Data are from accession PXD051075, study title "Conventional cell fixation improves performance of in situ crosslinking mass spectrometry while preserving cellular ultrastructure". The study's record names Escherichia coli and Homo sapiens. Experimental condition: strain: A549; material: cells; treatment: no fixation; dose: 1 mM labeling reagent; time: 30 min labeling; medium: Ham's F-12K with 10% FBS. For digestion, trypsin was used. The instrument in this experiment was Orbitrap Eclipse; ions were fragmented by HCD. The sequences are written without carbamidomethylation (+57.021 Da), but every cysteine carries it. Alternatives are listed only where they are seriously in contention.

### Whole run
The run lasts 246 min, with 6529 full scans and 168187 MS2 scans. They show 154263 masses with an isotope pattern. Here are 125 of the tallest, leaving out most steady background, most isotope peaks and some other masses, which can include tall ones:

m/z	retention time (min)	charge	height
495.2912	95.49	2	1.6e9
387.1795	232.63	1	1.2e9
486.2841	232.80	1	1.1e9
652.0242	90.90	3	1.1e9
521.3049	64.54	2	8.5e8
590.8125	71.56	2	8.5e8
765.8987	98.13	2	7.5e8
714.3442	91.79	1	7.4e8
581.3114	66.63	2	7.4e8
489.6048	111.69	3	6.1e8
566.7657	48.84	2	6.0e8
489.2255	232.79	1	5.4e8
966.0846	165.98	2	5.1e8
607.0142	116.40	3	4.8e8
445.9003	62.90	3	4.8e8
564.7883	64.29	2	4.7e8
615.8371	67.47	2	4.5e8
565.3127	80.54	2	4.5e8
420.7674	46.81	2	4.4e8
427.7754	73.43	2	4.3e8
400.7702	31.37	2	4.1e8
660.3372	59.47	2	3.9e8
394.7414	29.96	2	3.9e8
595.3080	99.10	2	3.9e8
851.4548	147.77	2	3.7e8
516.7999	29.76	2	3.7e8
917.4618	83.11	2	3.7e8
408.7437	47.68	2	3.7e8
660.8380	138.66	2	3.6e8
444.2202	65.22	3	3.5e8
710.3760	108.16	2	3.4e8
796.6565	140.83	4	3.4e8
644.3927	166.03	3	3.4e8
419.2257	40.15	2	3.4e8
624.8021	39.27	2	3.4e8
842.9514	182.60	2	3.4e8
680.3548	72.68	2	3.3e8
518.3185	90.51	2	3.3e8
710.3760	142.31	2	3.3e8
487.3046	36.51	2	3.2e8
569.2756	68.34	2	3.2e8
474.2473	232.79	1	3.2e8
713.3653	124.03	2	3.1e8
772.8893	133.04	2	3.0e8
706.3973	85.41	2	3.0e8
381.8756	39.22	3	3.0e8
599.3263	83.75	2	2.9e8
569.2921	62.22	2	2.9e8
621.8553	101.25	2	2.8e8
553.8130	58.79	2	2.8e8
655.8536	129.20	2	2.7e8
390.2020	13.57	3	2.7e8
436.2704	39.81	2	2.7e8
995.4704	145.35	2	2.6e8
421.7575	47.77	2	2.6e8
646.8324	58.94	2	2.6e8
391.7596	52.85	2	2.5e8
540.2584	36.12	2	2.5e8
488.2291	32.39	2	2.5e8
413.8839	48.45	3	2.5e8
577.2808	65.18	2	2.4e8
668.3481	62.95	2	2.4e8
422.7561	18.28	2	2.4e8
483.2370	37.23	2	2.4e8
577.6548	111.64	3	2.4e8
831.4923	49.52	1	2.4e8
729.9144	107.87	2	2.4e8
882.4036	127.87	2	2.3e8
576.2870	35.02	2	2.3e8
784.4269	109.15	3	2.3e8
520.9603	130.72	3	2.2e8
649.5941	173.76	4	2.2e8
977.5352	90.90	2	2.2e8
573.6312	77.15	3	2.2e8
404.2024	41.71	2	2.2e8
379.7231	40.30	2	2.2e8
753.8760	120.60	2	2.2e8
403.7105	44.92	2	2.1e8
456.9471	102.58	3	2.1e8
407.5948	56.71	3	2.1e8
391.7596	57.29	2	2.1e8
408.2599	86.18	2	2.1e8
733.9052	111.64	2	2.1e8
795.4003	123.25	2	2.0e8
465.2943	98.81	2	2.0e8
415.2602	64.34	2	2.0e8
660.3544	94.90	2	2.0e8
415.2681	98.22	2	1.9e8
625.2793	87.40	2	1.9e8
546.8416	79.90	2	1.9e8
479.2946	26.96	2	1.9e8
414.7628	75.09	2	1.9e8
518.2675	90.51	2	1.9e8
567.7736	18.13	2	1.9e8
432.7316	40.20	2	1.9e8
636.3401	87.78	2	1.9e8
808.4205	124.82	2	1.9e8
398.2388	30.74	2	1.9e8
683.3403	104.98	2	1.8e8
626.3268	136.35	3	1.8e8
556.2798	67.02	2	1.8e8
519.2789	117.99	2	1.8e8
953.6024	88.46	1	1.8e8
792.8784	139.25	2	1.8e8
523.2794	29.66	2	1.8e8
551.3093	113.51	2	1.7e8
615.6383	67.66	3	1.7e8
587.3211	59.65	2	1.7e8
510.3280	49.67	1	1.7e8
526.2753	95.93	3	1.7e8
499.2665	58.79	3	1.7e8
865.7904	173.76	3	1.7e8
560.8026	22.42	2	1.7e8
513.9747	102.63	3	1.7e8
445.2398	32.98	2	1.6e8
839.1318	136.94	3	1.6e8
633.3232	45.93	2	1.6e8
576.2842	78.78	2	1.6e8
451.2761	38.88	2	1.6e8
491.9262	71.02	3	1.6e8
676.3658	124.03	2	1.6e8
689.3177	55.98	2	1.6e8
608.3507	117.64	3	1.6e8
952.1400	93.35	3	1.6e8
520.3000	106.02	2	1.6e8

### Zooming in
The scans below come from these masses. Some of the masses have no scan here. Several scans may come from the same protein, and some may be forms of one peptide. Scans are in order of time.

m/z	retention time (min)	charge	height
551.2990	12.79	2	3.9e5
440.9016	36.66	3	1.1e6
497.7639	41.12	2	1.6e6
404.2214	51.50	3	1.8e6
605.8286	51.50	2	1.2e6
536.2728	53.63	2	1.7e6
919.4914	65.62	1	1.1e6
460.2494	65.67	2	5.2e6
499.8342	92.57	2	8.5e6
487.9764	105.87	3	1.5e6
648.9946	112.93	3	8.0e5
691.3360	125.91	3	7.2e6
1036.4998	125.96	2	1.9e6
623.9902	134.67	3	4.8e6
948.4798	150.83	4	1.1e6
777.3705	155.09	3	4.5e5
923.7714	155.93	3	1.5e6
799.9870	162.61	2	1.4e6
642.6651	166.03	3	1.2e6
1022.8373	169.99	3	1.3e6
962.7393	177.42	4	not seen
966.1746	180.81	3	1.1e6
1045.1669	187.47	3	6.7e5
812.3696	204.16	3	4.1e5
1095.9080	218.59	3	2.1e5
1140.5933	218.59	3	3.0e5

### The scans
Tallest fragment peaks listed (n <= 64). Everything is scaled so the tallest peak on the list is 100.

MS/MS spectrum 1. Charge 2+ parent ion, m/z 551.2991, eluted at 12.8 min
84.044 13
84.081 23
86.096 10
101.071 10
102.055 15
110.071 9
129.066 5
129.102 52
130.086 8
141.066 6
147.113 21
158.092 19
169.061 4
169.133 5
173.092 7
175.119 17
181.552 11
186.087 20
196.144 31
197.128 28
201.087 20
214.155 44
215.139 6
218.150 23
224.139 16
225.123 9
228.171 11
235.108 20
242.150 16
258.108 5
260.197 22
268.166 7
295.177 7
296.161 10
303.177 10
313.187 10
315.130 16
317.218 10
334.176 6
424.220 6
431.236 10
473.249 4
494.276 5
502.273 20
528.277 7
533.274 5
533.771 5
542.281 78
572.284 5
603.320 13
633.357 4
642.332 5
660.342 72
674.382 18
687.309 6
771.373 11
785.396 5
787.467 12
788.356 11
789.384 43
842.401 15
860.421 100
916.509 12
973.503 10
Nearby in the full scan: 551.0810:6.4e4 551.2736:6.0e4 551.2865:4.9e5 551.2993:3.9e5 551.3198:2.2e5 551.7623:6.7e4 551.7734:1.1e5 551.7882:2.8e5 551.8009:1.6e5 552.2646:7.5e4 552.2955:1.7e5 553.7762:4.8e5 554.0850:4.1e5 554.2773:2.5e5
Peak annotations: 147.11: y1, 260.20: y2, 674.38: y6, 787.47: y7, 916.51: y8, 494.28: y9^2, 186.09: b2, 315.13: b3, 842.40: b8, 129.10: y1-18, 130.09: y1-17, 169.06: b2-17, 158.09: a2, 84.04: Imm-E-18, 84.08: Imm-K-17, 86.10: Imm-L/I, 102.06: Imm-E
Call: NAEIGNKDIK
How sure: firm, 99%
Looks chimeric with: QLAEGTAQQR/2 at m/z 551.29, with 175.12: y1, 242.15: b2, 303.18: y2, 313.19: b3, 431.24: y3, 502.27: y4, 603.32: y5, 660.34: y6, 789.38: y7, 860.42: y8, 973.50: y9

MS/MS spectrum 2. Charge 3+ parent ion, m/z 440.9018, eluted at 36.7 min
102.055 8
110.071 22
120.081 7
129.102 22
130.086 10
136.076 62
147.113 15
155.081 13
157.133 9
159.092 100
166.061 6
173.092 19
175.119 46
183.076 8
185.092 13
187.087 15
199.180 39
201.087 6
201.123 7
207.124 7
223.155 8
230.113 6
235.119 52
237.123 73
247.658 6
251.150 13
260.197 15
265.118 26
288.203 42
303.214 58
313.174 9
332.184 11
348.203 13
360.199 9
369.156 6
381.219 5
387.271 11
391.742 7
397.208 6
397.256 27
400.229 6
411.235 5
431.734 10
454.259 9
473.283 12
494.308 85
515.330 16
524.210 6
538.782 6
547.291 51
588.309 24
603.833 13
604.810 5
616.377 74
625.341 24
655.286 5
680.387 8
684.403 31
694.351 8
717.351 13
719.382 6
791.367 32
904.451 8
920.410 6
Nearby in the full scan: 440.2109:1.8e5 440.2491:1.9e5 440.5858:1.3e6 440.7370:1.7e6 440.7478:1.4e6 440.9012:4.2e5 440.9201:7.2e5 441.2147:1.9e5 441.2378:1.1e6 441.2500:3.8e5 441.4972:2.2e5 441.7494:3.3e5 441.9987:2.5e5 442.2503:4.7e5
Peak annotations: 175.12: y1, 288.20: y2, 684.40: y5, 411.24: y6^2, 157.13: a2, 102.06: Imm-E, 110.07: Imm-H
Call: IAEGEHPK[Propionyl]DIR
How sure: tentative, 40%
Runners-up: something else [tentative, 60%]

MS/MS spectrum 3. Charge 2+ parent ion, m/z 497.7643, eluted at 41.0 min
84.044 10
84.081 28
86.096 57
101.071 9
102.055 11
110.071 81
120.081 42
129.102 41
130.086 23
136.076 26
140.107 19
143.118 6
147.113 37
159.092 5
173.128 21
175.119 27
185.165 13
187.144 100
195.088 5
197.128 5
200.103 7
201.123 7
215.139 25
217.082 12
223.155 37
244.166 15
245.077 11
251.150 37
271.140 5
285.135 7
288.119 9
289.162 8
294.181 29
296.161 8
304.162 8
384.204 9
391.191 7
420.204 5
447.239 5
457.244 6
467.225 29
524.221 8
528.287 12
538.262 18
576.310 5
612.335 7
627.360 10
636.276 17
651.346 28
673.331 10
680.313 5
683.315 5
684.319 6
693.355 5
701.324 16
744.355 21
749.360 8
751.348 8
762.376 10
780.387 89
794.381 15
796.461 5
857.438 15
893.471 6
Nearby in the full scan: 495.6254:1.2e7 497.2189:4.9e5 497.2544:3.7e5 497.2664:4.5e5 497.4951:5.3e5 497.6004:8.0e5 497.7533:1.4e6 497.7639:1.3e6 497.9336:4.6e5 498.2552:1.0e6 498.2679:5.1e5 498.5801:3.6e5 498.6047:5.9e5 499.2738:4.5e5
Peak annotations: 175.12: y1, 304.16: y2, 467.23: y3, 651.35: y4, 780.39: y5, 893.47: y6, 447.24: y6^2, 215.14: b2, 762.38: y5-18, 197.13: b2-18, 187.14: a2, 84.04: Imm-E-18, 86.10: Imm-L/I, 102.06: Imm-E, 136.08: Imm-Y
Call: TLEK[Propionyl]YER
How sure: good, 90%

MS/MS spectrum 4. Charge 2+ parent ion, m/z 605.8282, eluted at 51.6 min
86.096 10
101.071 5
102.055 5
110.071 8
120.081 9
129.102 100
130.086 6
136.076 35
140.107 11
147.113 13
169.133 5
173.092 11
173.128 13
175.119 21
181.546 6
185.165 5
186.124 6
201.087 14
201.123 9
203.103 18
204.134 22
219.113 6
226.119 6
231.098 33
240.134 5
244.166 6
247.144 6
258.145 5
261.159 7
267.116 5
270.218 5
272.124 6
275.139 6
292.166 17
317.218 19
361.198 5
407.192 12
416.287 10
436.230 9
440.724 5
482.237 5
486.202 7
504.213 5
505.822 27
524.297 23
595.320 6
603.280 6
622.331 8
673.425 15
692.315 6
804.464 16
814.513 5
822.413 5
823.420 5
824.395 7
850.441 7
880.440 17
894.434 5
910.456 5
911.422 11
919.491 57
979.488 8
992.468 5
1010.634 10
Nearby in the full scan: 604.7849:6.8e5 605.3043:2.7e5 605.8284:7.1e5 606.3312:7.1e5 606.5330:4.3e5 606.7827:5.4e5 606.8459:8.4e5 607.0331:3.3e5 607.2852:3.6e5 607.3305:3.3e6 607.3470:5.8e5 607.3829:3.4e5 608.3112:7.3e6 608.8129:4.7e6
Peak annotations: 147.11: y1, 204.13: y2, 317.22: y3, 416.29: y4, 673.43: y7, 804.46: y8, 919.49: y9, 524.30: y10^2, 292.17: b2, 407.19: b3, 894.43: b8, 129.10: y1-18, 130.09: y1-17, 186.12: y2-18, 275.14: b2-17, 240.13: int GTV-18, 258.15: int GTV, 86.10: Imm-L/I, 136.08: Imm-Y
Call: YKDMGTVVLGK
How sure: firm, 99%

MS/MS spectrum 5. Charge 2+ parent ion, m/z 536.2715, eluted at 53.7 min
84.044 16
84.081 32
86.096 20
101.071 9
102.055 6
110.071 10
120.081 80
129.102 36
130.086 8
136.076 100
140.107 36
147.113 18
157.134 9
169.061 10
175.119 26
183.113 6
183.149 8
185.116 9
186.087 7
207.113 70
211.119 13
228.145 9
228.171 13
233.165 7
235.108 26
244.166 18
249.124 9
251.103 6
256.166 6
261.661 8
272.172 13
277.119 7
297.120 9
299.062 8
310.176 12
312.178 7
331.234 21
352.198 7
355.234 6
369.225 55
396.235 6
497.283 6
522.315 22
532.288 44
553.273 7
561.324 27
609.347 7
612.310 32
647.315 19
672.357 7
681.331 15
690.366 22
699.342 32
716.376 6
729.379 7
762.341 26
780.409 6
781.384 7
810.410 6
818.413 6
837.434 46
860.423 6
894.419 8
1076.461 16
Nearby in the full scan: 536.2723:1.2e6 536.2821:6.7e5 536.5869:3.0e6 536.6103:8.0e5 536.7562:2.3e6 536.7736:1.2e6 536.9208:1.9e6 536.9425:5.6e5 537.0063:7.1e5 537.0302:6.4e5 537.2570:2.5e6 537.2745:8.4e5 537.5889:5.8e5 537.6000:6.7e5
Peak annotations: 147.11: y1, 331.23: y2, 561.32: y4, 690.37: y5, 837.43: y6, 235.11: b2, 129.10: y1-18, 130.09: y1-17, 672.36: y5-18, 207.11: a2, 84.04: Imm-E-18, 84.08: Imm-K-17, 102.06: Imm-E, 120.08: Imm-F, 136.08: Imm-Y
Call: AYFETEK[Propionyl]K
How sure: good, 90%

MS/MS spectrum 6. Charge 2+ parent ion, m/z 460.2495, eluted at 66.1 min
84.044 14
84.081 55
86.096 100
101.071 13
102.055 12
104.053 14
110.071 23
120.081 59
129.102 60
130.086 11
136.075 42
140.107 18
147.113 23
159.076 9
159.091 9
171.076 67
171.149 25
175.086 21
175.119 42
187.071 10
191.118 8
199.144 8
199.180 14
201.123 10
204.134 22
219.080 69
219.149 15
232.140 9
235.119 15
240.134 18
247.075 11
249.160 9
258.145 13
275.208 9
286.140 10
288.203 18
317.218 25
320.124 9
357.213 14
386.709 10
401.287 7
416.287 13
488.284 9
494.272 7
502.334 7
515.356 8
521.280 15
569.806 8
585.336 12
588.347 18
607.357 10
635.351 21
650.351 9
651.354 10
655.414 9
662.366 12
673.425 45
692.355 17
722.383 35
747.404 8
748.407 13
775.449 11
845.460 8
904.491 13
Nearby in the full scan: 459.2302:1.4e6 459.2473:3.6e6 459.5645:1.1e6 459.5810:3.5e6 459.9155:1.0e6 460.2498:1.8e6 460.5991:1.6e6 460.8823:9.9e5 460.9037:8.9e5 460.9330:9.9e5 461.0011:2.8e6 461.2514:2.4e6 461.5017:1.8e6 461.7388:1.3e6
Relative to scan 4, this peptide measures about 291.16 Da lighter. Shared peaks include that scan's y1, y2, y3, y4 and y7.
Peak annotations: 147.11: y1, 204.13: y2, 317.22: y3, 416.29: y4, 515.36: y5, 673.43: y7, 247.08: b2, 129.10: y1-18, 130.09: y1-17, 655.41: y7-18, 219.08: a2, 240.13: int GTV-18, 258.15: int GTV, 357.21: int GTVV, 84.08: Imm-K-17, 86.10: Imm-L/I, 104.05: Imm-M
Call: DMGTVVLGK
How sure: firm, 99%
Looks chimeric with: KLPHELCTLIR/3 at m/z 460.60, with 175.12: y1, 288.20: y2, 401.29: y3, 502.33: y4, 662.37: y5, 775.45: y6, 904.49: y7

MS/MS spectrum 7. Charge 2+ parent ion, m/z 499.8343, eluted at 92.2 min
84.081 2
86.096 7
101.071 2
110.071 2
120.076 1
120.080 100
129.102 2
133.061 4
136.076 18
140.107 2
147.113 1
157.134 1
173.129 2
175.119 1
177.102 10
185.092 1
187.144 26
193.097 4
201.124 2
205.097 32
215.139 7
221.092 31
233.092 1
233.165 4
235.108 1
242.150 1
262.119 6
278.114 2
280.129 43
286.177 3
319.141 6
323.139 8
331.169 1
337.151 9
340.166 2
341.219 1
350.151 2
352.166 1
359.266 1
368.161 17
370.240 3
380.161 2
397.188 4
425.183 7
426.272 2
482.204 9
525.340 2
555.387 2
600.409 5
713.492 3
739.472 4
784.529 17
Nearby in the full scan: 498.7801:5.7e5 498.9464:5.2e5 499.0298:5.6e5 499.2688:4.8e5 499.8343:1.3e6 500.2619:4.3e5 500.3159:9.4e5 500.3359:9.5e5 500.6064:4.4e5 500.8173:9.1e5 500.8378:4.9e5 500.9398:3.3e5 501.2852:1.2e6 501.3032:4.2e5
Peak annotations: 147.11: y1, 359.27: y3, 600.41: y5, 713.49: y6, 784.53: y7, 215.14: b2, 286.18: b3, 739.47: b7, 370.24: b7^2, 129.10: y1-18, 187.14: a2, 84.08: Imm-K-17, 86.10: Imm-L/I
Call: TIAIGK[Propionyl]VLK
How sure: fair, 75%
Runners-up: something else [speculative, 25%]

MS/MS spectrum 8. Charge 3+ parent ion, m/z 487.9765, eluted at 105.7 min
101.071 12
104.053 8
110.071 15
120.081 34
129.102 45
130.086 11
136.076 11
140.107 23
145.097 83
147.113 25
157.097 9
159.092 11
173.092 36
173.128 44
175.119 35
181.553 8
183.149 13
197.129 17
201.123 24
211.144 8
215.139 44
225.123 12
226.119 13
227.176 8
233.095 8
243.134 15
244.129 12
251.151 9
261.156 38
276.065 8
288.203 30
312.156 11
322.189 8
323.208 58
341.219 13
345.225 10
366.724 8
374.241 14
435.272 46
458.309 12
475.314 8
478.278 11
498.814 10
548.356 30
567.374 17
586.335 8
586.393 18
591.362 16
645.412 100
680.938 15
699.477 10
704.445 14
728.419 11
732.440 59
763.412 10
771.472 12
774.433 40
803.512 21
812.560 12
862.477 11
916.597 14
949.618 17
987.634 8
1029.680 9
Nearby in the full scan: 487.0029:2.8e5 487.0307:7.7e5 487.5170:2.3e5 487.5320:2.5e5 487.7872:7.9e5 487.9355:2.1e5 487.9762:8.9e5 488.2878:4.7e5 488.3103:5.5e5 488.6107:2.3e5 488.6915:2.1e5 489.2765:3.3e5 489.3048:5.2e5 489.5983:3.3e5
Peak annotations: 147.11: y1, 261.16: y2, 374.24: y3, 586.39: y5, 699.48: y6, 812.56: y7, 949.62: y8, 475.31: y8^2, 567.37: y9^2, 680.94: y12^2, 173.09: b2, 129.10: y1-18, 130.09: y1-17, 244.13: y2-17, 145.10: a2, 341.22: int GVK[Propionyl], 435.27: int K[Propionyl]HL, 478.28: int GVK[Propionyl]H, 548.36: int K[Propionyl]HLI, 110.07: Imm-H
Call: TAGVK[Propionyl]HLIVLINK
How sure: good, 90%

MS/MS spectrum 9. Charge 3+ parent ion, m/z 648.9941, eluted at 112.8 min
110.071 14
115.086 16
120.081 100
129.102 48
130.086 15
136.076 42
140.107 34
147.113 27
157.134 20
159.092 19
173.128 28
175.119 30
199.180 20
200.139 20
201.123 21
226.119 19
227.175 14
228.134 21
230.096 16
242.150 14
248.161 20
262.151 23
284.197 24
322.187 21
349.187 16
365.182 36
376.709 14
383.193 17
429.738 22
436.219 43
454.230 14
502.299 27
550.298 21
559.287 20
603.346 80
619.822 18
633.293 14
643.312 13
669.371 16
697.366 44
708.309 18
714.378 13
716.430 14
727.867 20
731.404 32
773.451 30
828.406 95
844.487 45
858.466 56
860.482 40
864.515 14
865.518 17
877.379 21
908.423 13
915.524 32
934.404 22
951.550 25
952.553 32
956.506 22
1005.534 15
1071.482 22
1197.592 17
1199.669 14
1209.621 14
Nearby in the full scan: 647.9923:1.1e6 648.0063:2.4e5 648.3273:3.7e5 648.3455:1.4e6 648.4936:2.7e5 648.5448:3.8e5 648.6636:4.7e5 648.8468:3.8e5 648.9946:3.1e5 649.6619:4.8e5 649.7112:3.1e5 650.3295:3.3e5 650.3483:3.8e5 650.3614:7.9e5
Peak annotations: 147.11: y1, 502.30: y5, 603.35: y6, 716.43: y7, 773.45: y8, 860.48: y9, 559.29: y11^2, 550.30: b4, 697.37: b5, 349.19: b5^2, 828.41: b6, 129.10: y1-18, 130.09: y1-17, 454.23: b7-18^2, 157.13: a1, 669.37: a5, 643.31: precursor-17^3, 110.07: Imm-H, 120.08: Imm-F
Call: K[Propionyl]DIHFMPCSGLTGANLK
How sure: fair, 65%
Runners-up: K[Propionyl]DIHFMPCSGLTGANIK [speculative, 20%]
The sequence fits with Ile and with Leu.

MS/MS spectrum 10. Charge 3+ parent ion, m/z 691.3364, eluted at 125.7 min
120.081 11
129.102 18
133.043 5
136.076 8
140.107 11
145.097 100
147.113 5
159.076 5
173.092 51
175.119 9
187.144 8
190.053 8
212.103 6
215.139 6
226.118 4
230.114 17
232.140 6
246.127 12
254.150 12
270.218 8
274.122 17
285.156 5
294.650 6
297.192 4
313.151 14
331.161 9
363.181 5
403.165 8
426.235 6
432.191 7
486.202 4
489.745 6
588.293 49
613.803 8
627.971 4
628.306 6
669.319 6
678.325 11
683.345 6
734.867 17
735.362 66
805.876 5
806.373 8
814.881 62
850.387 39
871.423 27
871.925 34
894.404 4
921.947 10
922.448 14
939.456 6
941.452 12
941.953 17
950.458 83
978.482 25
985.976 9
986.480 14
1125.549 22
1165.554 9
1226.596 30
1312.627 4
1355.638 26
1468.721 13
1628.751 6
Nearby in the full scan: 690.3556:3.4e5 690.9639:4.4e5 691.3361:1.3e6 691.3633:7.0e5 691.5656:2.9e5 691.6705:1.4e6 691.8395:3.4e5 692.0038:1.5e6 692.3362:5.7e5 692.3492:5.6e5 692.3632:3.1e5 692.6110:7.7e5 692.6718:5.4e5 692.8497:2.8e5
Peak annotations: 175.12: y1, 232.14: y2, 363.18: y3, 588.29: y5, 294.65: y5^2, 735.36: y6, 850.39: y7, 978.48: y8, 489.75: y8^2, 1125.55: y9, 1226.60: y10, 613.80: y10^2, 1355.64: y11, 678.33: y11^2, 1468.72: y12, 734.87: y12^2, 1628.75: y13, 814.88: y13^2, 871.42: y14^2, 921.95: y15^2, 950.46: y16^2, 985.98: y17^2, 173.09: b2, 230.11: b3, 331.16: b4, 669.32: b12^2, 805.88: y13-18^2, 806.37: y13-17^2, 941.45: y16-18^2, 941.95: y16-17^2, 212.10: b3-18, 313.15: b4-18, 426.24: b5-18, 145.10: a2, 159.08: int GT, 187.14: int TI-28, 215.14: int TI, 226.12: int PQ, 246.13: int IC-28, 274.12: int IC, 403.17: int CLE, 432.19: int GTIC, 120.08: Imm-F, 133.04: Imm-C(cam), 871.93: y14^2 M+1, 922.45: y15^2 M+1, 986.48: y17^2 M+1
Call: TAGTICLETFKDFPQMGR
How sure: firm, 99%

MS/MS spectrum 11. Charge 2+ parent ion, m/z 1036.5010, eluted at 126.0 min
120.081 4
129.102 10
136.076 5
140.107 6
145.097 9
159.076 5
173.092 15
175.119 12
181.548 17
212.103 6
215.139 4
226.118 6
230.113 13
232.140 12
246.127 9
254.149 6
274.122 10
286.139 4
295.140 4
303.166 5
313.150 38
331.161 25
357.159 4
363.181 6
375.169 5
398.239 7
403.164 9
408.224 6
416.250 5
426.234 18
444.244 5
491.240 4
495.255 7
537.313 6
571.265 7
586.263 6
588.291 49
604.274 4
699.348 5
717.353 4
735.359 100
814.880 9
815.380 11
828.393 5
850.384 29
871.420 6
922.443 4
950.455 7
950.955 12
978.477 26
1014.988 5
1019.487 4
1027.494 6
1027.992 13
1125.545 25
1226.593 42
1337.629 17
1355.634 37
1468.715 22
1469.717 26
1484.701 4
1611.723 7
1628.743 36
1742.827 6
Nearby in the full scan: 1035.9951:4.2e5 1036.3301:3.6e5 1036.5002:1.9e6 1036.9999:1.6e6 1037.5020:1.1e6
Same neutral mass as scan 10, at another charge and at about the same time. Shared peaks include that scan's y9, y10, y11, y12, y13, y13^2, y14^2 and y16^2.
Peak annotations: 175.12: y1, 232.14: y2, 363.18: y3, 491.24: y4, 588.29: y5, 735.36: y6, 850.38: y7, 978.48: y8, 1125.55: y9, 1226.59: y10, 1355.63: y11, 1468.72: y12, 1628.74: y13, 814.88: y13^2, 871.42: y14^2, 950.46: y16^2, 173.09: b2, 230.11: b3, 331.16: b4, 444.24: b5, 604.27: b6, 717.35: b7, 1337.63: b12, 1484.70: b13, 571.27: y5-17, 1611.72: y13-17, 212.10: b3-18, 313.15: b4-18, 426.23: b5-18, 586.26: b6-18, 699.35: b7-18, 828.39: b8-18, 145.10: a2, 303.17: a4, 416.25: a5, 1027.49: precursor-18^2, 1027.99: precursor-17^2, 159.08: int GT, 215.14: int TI, 226.12: int PQ, 246.13: int IC-28, 274.12: int IC, 357.16: int PQM, 375.17: int TIC, 403.16: int CLE, 120.08: Imm-F, 815.38: y13^2 M+1, 950.96: y16^2 M+1, 1469.72: y12 M+1
Call: TAGTICLETFKDFPQMGR
How sure: firm, 99%

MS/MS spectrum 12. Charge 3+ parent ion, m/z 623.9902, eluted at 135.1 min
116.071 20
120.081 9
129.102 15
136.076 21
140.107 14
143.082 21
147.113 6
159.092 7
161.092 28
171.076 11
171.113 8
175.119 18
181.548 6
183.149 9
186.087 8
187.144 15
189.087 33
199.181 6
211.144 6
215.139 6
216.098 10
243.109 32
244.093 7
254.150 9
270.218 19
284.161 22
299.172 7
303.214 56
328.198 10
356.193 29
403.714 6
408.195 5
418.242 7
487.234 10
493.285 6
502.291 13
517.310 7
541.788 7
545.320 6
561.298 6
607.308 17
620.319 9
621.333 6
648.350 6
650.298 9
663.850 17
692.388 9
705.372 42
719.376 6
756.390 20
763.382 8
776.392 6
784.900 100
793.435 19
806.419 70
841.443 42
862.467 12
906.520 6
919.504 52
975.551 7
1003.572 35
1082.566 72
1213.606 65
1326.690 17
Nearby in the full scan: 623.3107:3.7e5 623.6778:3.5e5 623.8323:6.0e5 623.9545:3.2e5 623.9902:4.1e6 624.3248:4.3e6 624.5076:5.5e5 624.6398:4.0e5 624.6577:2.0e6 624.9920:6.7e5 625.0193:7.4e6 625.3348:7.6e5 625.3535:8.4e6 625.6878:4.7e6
Peak annotations: 175.12: y1, 303.21: y2, 418.24: y3, 517.31: y4, 648.35: y5, 705.37: y6, 806.42: y7, 403.71: y7^2, 919.50: y8, 1082.57: y9, 541.79: y9^2, 1213.61: y10, 607.31: y10^2, 1326.69: y11, 663.85: y11^2, 756.39: y13^2, 784.90: y14^2, 841.44: y15^2, 561.30: y15^3, 189.09: b2, 776.39: y14-17^2, 171.08: b2-18, 284.16: b3-18, 161.09: a2, 171.11: int IG, 186.09: int GQ, 187.14: int TI-28, 215.14: int TI, 243.11: int GGQ, 299.17: int GQI, 356.19: int IGGQ, 408.20: int IMY, 136.08: Imm-Y
Call: STIGGQIMYLTGMVDKR
How sure: firm, 99%

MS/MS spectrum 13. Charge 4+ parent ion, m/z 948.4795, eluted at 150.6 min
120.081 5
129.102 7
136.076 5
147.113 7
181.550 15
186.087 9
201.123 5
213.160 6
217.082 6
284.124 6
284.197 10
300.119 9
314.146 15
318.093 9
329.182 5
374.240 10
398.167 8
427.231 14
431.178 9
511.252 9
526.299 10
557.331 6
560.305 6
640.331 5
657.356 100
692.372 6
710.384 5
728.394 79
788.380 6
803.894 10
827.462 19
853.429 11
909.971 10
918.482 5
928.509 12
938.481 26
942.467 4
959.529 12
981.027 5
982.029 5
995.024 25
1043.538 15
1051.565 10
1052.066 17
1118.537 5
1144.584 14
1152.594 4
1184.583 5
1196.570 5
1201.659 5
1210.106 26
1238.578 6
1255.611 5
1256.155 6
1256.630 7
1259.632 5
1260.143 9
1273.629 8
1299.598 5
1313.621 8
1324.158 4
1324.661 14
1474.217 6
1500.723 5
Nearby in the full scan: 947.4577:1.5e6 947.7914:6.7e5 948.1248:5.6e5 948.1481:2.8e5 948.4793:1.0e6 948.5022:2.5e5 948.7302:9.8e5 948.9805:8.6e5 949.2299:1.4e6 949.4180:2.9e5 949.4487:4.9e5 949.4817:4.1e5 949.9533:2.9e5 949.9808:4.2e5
Peak annotations: 147.11: y1, 374.24: y3, 560.31: y5, 657.36: y6, 329.18: y6^2, 728.39: y7, 827.46: y8, 928.51: y9, 1043.54: y10, 1144.58: y11, 1273.63: y12, 186.09: b2, 314.15: b3, 427.23: b4, 526.30: b5, 788.38: b7, 803.89: b14^2, 853.43: b15^2, 909.97: b16^2, 938.48: b17^2, 995.02: b18^2, 1051.57: b19^2, 1152.59: b21^2, 1210.11: b22^2, 1259.63: b23^2, 1324.16: b24^2, 129.10: y1-18, 640.33: y6-17, 710.38: y7-18, 1255.61: y12-18, 1474.22: b27-17^2, 201.12: int LS, 213.16: int LV, 217.08: int TD, 284.12: int PGE, 284.20: int LGI, 318.09: int SDD, 398.17: int PGEN, 431.18: int LSDD, 511.25: int PGENL, 1052.07: b19^2 M+1, 1260.14: b23^2 M+1
Call: GQQLVMMPNKHNVEVLGILSDDVETDTVAPGENLK
How sure: firm, 99%

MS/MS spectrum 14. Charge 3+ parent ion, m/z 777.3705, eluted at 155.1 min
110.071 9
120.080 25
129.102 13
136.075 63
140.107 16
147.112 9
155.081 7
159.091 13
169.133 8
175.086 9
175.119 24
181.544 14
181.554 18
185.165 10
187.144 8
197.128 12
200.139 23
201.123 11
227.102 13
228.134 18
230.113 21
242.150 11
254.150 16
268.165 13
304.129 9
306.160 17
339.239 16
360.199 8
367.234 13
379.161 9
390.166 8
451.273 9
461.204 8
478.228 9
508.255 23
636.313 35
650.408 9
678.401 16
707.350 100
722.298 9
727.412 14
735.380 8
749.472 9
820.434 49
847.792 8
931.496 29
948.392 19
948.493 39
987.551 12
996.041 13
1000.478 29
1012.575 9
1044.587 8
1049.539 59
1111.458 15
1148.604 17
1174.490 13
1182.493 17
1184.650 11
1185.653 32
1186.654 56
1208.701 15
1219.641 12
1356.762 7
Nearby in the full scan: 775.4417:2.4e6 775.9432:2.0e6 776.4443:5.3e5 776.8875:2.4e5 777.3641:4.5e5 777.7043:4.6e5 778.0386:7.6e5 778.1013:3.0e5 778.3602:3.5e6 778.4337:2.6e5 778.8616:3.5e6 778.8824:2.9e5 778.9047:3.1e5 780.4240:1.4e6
Peak annotations: 175.12: y1, 306.16: y2, 508.26: y4, 636.31: y5, 707.35: y6, 820.43: y7, 948.49: y8, 1049.54: y9, 1148.60: y10, 1219.64: y11, 379.16: b4, 478.23: b5, 722.30: b7, 948.39: b9, 1111.46: b10, 1182.49: b11, 304.13: b3-18, 201.12: int VT, 227.10: int PE, 230.11: int TQ, 242.15: int QL, 390.17: int PEY, 461.20: int PEYA, 136.08: Imm-Y
Call: ASYGVEDPEYAVTQLAQTTMR
How sure: firm, 99%

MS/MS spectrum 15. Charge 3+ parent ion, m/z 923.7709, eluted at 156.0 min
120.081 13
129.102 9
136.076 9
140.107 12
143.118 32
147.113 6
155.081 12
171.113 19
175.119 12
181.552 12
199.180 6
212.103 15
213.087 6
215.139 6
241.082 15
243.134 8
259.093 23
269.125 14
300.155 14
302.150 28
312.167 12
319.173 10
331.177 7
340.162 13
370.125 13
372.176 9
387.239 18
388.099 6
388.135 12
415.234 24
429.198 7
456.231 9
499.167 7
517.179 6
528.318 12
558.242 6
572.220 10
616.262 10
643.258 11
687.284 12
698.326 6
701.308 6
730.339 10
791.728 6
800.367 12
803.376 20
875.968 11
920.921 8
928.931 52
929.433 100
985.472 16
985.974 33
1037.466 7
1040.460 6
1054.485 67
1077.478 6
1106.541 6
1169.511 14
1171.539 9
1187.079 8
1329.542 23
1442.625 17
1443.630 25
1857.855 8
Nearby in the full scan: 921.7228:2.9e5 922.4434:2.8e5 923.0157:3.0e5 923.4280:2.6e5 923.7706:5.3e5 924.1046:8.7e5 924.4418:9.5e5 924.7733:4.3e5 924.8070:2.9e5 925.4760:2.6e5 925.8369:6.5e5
Peak annotations: 175.12: y1, 319.17: y3, 456.23: y4, 616.26: y5, 1054.49: y9, 1169.51: y10, 1329.54: y11, 1442.63: y12, 928.93: y16^2, 985.47: y17^2, 1106.54: y19^2, 171.11: b2, 300.16: b3, 429.20: b4, 558.24: b5, 687.28: b6, 800.37: b7, 1037.47: y9-17, 143.12: a2, 155.08: int PG, 212.10: int PN, 213.09: int DP, 215.14: int IE-28, 241.08: int EE-18, 243.13: int IE, 259.09: int EE, 302.15: int PGF, 370.13: int EEE-18, 372.18: int IEE, 388.14: int EEE, 415.23: int LPGF, 517.18: int EEEE, 528.32: int PGFIL, 120.08: Imm-F, 929.43: y16^2 M+1, 985.97: y17^2 M+1, 1443.63: y12 M+1
Call: GIEEEEILPGFILCDPNNLCHSGR
How sure: firm, 99%

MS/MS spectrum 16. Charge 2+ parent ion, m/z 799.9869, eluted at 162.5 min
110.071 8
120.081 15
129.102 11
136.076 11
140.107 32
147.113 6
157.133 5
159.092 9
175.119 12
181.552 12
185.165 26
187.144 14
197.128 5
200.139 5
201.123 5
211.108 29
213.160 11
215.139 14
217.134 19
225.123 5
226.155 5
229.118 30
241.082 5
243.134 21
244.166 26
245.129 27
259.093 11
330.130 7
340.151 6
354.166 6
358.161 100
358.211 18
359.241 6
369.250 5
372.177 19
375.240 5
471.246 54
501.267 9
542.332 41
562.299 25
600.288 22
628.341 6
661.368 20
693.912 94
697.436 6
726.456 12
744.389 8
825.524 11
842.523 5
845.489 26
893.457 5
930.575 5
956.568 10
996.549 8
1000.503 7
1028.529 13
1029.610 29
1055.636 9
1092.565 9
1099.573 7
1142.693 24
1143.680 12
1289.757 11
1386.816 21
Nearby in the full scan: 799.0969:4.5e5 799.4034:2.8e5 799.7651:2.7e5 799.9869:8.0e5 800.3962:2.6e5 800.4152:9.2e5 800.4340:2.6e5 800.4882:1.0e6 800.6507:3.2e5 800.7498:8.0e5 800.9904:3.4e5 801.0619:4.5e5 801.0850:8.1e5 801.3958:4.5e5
Peak annotations: 147.11: y1, 244.17: y2, 358.21: y3, 562.30: y5, 661.37: y6, 845.49: y7, 1029.61: y8, 1142.69: y9, 1289.76: y10, 1386.82: y11, 693.91: y11^2, 213.16: b2, 129.10: y1-18, 226.16: y2-18, 185.17: a2, 542.33: int PFLK[Propionyl], 726.46: int PFLK[Propionyl]K[Propionyl], 825.52: int PFLK[Propionyl]K[Propionyl]V, 120.08: Imm-F
Call: LVPFLK[Propionyl]K[Propionyl]VGFNPK
How sure: good, 90%

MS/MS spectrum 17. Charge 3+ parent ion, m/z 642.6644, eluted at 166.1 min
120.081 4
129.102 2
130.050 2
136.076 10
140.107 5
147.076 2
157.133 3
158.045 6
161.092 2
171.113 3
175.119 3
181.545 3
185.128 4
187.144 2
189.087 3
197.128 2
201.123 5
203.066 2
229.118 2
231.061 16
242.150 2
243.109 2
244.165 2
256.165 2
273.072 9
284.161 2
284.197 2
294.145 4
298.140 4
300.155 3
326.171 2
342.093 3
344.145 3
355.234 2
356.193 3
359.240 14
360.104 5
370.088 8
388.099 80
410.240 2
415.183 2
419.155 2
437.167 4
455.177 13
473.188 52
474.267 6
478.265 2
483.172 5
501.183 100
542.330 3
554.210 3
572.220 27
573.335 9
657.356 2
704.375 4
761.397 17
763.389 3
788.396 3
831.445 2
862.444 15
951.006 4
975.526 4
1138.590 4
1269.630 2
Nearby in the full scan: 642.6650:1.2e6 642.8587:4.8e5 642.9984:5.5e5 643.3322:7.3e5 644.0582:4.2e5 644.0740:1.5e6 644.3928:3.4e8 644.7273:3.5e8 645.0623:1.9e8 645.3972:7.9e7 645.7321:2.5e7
Against scan 12, this peptide measures about 56.02 Da heavier. The peaks in common include that scan's b2 and y1. Shifted by that mass: scan 12's y2 to 359.24, y3 to 474.27, y4 to 573.34, y5 to 704.38, y6 to 761.40.
Peak annotations: 175.12: y1, 359.24: y2, 474.27: y3, 573.34: y4, 704.38: y5, 761.40: y6, 862.44: y7, 975.53: y8, 1138.59: y9, 1269.63: y10, 189.09: b2, 657.36: b7, 788.40: b8, 284.16: b3-18, 161.09: a2, 136.08: Imm-Y
Call: STIGGQIMYLTGMVDK[Propionyl]R
How sure: good, 90%

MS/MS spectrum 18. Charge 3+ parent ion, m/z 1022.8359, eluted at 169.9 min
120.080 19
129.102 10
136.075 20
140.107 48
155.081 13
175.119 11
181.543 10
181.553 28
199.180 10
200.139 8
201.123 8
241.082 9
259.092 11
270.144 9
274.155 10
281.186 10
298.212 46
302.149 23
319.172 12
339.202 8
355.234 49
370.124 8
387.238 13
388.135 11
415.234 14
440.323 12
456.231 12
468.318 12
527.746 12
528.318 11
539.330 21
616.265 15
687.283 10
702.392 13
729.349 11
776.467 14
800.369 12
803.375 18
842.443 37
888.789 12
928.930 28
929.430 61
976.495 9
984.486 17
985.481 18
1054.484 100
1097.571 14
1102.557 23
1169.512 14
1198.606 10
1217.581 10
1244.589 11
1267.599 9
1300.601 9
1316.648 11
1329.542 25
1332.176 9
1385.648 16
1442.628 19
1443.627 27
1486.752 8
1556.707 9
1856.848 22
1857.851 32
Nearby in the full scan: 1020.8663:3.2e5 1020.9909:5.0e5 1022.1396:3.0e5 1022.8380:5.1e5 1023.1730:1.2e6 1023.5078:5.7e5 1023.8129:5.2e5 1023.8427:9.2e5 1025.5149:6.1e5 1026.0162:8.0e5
Compared with scan 15, this peptide measures about 297.20 Da heavier. Recurring here: scan 15's y3, y4, y5, y9, y10, y11, y12 and y16^2. Moved by the same mass: that scan's b2 to 468.32 (b4 here), b6 to 984.49 (b8 here), b7 to 1097.57 (b9 here).
Peak annotations: 175.12: y1, 319.17: y3, 456.23: y4, 616.27: y5, 729.35: y6, 1054.48: y9, 527.75: y9^2, 1169.51: y10, 1329.54: y11, 1442.63: y12, 1856.85: y16, 928.93: y16^2, 298.21: b2, 355.23: b3, 468.32: b4, 984.49: b8, 1097.57: b9, 302.15: y3-17, 281.19: b2-17, 440.32: a4, 155.08: int PG, 241.08: int EE-18, 259.09: int EE, 370.12: int EEE-18, 388.14: int EEE, 415.23: int LPGF, 528.32: int PGFIL, 120.08: Imm-F, 929.43: y16^2 M+1, 985.48: b8 M+1, 1443.63: y12 M+1, 1857.85: y16 M+1
Call: LK[Propionyl]GIEEEEILPGFILCDPNNLCHSGR
How sure: good, 90%

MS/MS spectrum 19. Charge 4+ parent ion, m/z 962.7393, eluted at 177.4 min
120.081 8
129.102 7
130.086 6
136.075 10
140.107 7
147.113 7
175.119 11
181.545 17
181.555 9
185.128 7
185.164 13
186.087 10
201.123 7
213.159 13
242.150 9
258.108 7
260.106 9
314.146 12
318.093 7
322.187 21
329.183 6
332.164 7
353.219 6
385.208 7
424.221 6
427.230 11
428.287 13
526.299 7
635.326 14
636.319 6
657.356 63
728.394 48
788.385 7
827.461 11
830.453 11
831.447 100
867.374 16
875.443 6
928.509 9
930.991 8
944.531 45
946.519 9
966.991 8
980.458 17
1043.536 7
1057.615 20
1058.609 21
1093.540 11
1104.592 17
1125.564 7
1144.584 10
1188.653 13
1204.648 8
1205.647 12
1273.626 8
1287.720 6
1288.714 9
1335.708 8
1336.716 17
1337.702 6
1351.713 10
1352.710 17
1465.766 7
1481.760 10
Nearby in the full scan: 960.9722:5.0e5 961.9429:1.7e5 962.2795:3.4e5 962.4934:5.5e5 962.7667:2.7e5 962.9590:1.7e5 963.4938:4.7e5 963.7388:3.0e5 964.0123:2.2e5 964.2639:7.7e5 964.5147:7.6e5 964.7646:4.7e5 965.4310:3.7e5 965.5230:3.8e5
Peak annotations: 147.11: y1, 657.36: y6, 329.18: y6^2, 728.39: y7, 827.46: y8, 928.51: y9, 1043.54: y10, 1144.58: y11, 1273.63: y12, 1481.76: y27^2, 186.09: b2, 314.15: b3, 427.23: b4, 526.30: b5, 788.39: b7, 129.10: y1-18, 130.09: y1-17, 318.09: int SDD
Call: GQQLVMMPNK[Propionyl]HNVEVLGILSDDVETDTVAPGENLK at M+1
How sure: tentative, 40%
Runners-up: something else [tentative, 60%]

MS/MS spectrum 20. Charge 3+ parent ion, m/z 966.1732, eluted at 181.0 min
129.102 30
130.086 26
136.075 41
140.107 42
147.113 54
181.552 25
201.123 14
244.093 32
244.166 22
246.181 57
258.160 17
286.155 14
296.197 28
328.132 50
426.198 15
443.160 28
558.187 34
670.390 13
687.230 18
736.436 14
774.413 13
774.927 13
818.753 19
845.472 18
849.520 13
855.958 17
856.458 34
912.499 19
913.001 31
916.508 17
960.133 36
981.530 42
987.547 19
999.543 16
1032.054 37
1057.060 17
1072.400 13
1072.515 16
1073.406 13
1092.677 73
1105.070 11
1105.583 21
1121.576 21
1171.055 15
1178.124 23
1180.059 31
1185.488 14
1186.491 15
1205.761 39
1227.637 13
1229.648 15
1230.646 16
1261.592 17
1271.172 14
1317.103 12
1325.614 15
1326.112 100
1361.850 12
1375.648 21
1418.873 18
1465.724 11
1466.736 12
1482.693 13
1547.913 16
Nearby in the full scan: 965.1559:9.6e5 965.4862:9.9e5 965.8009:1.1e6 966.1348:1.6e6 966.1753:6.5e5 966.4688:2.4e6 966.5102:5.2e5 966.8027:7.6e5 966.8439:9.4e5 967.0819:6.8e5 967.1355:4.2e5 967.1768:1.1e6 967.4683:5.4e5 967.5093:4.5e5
Peak annotations: 147.11: y1, 845.47: y9, 916.51: y10, 987.55: y11, 1229.65: y13, 129.10: y1-18, 130.09: y1-17, 201.12: y2-17, 1230.65: y13 M+1
Call: QAQILASEAEK[Propionyl]AEQINQAAGEASAVLAK at M+1
How sure: tentative, 40%
Runners-up: something else [tentative, 60%]

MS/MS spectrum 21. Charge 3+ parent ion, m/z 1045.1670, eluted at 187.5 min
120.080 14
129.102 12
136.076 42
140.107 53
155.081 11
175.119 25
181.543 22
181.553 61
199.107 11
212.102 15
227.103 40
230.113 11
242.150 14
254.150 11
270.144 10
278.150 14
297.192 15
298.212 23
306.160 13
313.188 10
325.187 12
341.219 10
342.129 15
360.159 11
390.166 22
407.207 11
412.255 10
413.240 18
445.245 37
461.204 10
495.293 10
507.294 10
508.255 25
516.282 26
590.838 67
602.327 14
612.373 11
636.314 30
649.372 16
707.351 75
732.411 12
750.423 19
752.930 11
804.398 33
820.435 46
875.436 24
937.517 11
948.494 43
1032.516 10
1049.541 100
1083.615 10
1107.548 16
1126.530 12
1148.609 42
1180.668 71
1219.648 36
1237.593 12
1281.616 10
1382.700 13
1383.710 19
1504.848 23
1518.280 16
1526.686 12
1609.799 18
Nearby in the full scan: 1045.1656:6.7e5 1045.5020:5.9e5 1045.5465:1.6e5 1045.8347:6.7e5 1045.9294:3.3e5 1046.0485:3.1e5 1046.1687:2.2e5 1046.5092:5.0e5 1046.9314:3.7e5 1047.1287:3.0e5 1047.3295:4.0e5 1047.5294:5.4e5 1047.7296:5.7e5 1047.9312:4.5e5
Compared with scan 14, the neutral mass is about 803.39 Da heavier. Shared peaks include that scan's y4, y5, y6, y7, y8, y9, y10 and y11. Shifted by that mass: that scan's b5 to 1281.62 (b11 here).
Peak annotations: 175.12: y1, 306.16: y2, 407.21: y3, 508.26: y4, 636.31: y5, 707.35: y6, 820.44: y7, 948.49: y8, 1049.54: y9, 1148.61: y10, 1219.65: y11, 1382.70: y12, 360.16: b3, 804.40: b6, 875.44: b7, 1281.62: b11, 1032.52: y9-17, 313.19: int QLA, 342.13: int EDP, 390.17: int PEY, 445.25: int PYK[Propionyl], 461.20: int PEYA, 516.28: int PYK[Propionyl]A, 136.08: Imm-Y, 1383.71: y12 M+1
Call: IMDPYK[Propionyl]ASYGVEDPEYAVTQLAQTTMR
How sure: good, 90%

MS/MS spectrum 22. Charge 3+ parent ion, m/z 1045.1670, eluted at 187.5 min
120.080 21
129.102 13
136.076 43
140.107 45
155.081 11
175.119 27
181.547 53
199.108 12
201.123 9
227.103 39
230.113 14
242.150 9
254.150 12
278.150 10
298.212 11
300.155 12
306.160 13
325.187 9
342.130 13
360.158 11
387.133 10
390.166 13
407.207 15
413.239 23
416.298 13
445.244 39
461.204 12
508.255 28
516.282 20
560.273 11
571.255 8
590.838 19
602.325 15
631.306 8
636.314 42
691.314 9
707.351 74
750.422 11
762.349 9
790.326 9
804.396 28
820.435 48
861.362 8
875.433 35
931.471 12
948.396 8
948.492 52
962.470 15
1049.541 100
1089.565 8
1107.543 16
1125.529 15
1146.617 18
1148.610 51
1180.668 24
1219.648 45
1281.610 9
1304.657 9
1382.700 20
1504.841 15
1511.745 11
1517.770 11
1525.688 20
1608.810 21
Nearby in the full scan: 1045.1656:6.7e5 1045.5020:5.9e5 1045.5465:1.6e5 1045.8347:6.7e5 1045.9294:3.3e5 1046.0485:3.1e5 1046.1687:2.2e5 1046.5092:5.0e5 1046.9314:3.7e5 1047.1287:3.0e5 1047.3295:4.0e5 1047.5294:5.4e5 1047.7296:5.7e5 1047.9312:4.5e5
Same precursor as scan 21 and at about the same time. The peaks in common include scan 21's y5, y6, y7, y8, y9, y10, y11 and y12.
Peak annotations: 175.12: y1, 306.16: y2, 407.21: y3, 508.26: y4, 636.31: y5, 707.35: y6, 820.44: y7, 948.49: y8, 1049.54: y9, 1148.61: y10, 1219.65: y11, 1382.70: y12, 1511.75: y13, 1608.81: y14, 360.16: b3, 804.40: b6, 875.43: b7, 962.47: b8, 1125.53: b9, 1281.61: b11, 1525.69: b13, 931.47: y8-17, 199.11: int PE-28, 201.12: int VT, 227.10: int PE, 230.11: int TQ, 242.15: int QL, 342.13: int EDP, 390.17: int PEY, 445.24: int PYK[Propionyl], 461.20: int PEYA, 516.28: int PYK[Propionyl]A, 560.27: int DPYK[Propionyl], 136.08: Imm-Y
Call: IMDPYK[Propionyl]ASYGVEDPEYAVTQLAQTTMR
How sure: good, 85%
Runners-up: something else [speculative, 15%]

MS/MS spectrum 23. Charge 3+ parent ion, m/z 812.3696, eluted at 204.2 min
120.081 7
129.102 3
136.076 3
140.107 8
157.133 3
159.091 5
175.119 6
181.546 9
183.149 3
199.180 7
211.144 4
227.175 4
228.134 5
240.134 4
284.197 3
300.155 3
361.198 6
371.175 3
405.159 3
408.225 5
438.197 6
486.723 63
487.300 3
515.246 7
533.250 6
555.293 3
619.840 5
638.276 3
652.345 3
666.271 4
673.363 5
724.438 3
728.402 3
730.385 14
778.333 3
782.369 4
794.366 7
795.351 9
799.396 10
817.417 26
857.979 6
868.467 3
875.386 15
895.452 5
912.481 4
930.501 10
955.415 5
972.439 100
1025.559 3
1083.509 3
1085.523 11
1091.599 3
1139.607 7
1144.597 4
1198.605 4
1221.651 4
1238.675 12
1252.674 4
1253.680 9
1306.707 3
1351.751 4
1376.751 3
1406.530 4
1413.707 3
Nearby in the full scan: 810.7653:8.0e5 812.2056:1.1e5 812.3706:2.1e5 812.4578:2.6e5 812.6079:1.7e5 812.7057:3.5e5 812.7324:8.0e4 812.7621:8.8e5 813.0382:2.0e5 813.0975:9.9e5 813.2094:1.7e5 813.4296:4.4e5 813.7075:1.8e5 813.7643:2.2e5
Peak annotations: 175.12: y1, 487.30: y3, 673.36: y5, 730.39: y6, 817.42: y7, 930.50: y8, 1144.60: y10, 1406.53: b12, 912.48: y8-18, 159.09: Imm-W
Call: EGGWDSVQDWMDVLSGGEK[Propionyl]QR
How sure: tentative, 40%
Runners-up: something else [tentative, 60%]

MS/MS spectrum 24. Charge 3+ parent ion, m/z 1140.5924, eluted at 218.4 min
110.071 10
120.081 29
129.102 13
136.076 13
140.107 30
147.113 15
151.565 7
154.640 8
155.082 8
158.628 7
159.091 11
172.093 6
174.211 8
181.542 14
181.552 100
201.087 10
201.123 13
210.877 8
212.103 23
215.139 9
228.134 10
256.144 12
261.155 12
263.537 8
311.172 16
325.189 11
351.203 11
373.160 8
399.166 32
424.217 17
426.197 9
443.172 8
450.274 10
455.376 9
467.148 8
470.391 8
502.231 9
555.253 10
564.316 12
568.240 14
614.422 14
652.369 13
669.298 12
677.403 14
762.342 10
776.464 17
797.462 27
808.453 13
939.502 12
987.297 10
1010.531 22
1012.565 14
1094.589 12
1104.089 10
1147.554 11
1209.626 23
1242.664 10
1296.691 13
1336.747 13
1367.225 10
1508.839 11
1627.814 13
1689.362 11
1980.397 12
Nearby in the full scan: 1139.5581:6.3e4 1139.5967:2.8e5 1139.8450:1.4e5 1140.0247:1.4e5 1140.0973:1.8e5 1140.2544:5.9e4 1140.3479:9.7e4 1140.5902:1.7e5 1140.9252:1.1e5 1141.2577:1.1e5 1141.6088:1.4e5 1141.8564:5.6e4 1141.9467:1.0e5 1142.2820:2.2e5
Peak annotations: 147.11: y1, 652.37: y6, 808.45: y8, 939.50: y9, 1010.53: y10, 1209.63: y12, 1627.81: y16, 1147.55: y23^2, 1012.57: b9, 129.10: y1-18, 136.08: Imm-Y
Call: LAK[Propionyl]DSNTILLPSNPGDVTSMVAQAMGVYGALTK at M+1
How sure: tentative, 40%
Runners-up: something else [tentative, 60%]

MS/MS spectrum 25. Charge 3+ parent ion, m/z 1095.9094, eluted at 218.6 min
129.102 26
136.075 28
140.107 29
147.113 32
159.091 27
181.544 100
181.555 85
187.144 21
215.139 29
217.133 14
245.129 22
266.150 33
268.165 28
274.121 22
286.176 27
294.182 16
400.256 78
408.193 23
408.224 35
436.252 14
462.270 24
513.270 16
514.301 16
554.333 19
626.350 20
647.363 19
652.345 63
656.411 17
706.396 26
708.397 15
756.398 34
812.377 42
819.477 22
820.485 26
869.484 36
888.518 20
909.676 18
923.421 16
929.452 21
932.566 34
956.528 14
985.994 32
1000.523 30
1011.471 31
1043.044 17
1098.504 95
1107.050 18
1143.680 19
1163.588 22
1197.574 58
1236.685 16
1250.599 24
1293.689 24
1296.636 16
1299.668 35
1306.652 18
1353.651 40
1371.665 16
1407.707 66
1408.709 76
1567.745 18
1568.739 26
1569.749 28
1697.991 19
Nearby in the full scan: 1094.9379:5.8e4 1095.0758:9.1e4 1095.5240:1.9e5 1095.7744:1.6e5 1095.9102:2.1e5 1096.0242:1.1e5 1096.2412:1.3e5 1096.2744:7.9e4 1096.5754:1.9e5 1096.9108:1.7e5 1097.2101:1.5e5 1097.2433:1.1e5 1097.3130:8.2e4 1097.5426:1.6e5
Peak annotations: 147.11: y1, 400.26: y4, 514.30: y5, 756.40: y7, 869.48: y8, 1000.52: y9, 1163.59: y10, 1407.71: y12, 1567.75: y13, 215.14: b2, 129.10: y1-18, 286.18: y3-17, 294.18: b3-18, 462.27: b5-18, 187.14: a2, 266.15: int PPA, 268.17: int APV, 408.19: int PFY, 554.33: int PVLML, 136.08: Imm-Y, 1408.71: y12 M+1, 1568.74: y13 M+1, 1569.75: y13 M+2
Call: TLPPAPVLMLLSTDGVLCPFYMINQNPGVK
How sure: good, 90%
Looks chimeric with: AITISSALQAGTVWVNCYGVVSAQCPFGGFK/3 at m/z 1096.88, with 408.22: y4, 652.35: y6, 812.38: y7, 1011.47: y9, 1098.50: y10, 1197.57: y11, 1296.64: y12

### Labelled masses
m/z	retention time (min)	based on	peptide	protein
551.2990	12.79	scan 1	NAEIGNKDIK	STT3B
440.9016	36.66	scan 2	IAEGEHPK[Propionyl]DIR (only a guess)	STT3B, if the peptide is right
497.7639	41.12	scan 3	TLEK[Propionyl]YER	GSPT1 (or a close relative)
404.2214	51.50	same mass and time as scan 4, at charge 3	YKDMGTVVLGK	GSPT1 (or a close relative)
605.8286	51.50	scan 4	YKDMGTVVLGK	GSPT1 (or a close relative)
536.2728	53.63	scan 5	AYFETEK[Propionyl]K	GSPT1
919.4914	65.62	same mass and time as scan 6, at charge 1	DMGTVVLGK	GSPT1 (or a close relative)
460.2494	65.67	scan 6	DMGTVVLGK	GSPT1 (or a close relative)
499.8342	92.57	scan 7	TIAIGK[Propionyl]VLK (uncertain)	GSPT1 (or a close relative), if the peptide is right
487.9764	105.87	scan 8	TAGVK[Propionyl]HLIVLINK	GSPT1 (or a close relative)
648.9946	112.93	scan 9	K[Propionyl]DIHFMPCSGLTGANLK (I or L uncertain)	GSPT1 (or a close relative)
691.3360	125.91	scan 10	TAGTICLETFKDFPQMGR	GSPT1 (or a close relative)
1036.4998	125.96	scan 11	TAGTICLETFKDFPQMGR	GSPT1 (or a close relative)
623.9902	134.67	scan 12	STIGGQIMYLTGMVDKR	GSPT1
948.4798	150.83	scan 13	GQQLVMMPNKHNVEVLGILSDDVETDTVAPGENLK	GSPT1
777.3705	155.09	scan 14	ASYGVEDPEYAVTQLAQTTMR	STOML2
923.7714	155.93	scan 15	GIEEEEILPGFILCDPNNLCHSGR	GSPT1
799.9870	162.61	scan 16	LVPFLK[Propionyl]K[Propionyl]VGFNPK	GSPT1
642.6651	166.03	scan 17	STIGGQIMYLTGMVDK[Propionyl]R	GSPT1
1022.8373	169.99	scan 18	LK[Propionyl]GIEEEEILPGFILCDPNNLCHSGR	GSPT1
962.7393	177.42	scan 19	GQQLVMMPNK[Propionyl]HNVEVLGILSDDVETDTVAPGENLK at M+1 (only a guess)	GSPT1, if the peptide is right
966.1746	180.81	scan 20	QAQILASEAEK[Propionyl]AEQINQAAGEASAVLAK at M+1 (only a guess)	STOML2, if the peptide is right
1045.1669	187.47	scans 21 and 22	IMDPYK[Propionyl]ASYGVEDPEYAVTQLAQTTMR	STOML2
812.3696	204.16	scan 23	EGGWDSVQDWMDVLSGGEK[Propionyl]QR (only a guess)	ABCD3, if the peptide is right
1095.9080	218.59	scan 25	TLPPAPVLMLLSTDGVLCPFYMINQNPGVK	NUP214
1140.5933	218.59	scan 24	LAK[Propionyl]DSNTILLPSNPGDVTSMVAQAMGVYGALTK at M+1 (only a guess)	STOML2, if the peptide is right

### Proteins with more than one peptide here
- Scans 3, 4, 5, 6, 8, 9, 10, 11, 12, 13, 15, 16, 17 and 18: 12 peptides of Eukaryotic peptide chain release factor GTP-binding subunit ERF3A (GSPT1, P15170). These scans cover residues 88-111, 145-152, 209-221, 241-270, 310-320, 329-363, 366-391 and 459-476 of its 499 residues. 6 of the peptides could also come from a close relative. Scans 7 and 19 may belong here too.
- Scans 14, 21 and 22: 2 peptides of Stomatin-like protein 2, mitochondrial (STOML2, Q9UJZ1). These scans cover residues 109-135 of its 356 residues. Scans 20 and 24 may belong here too.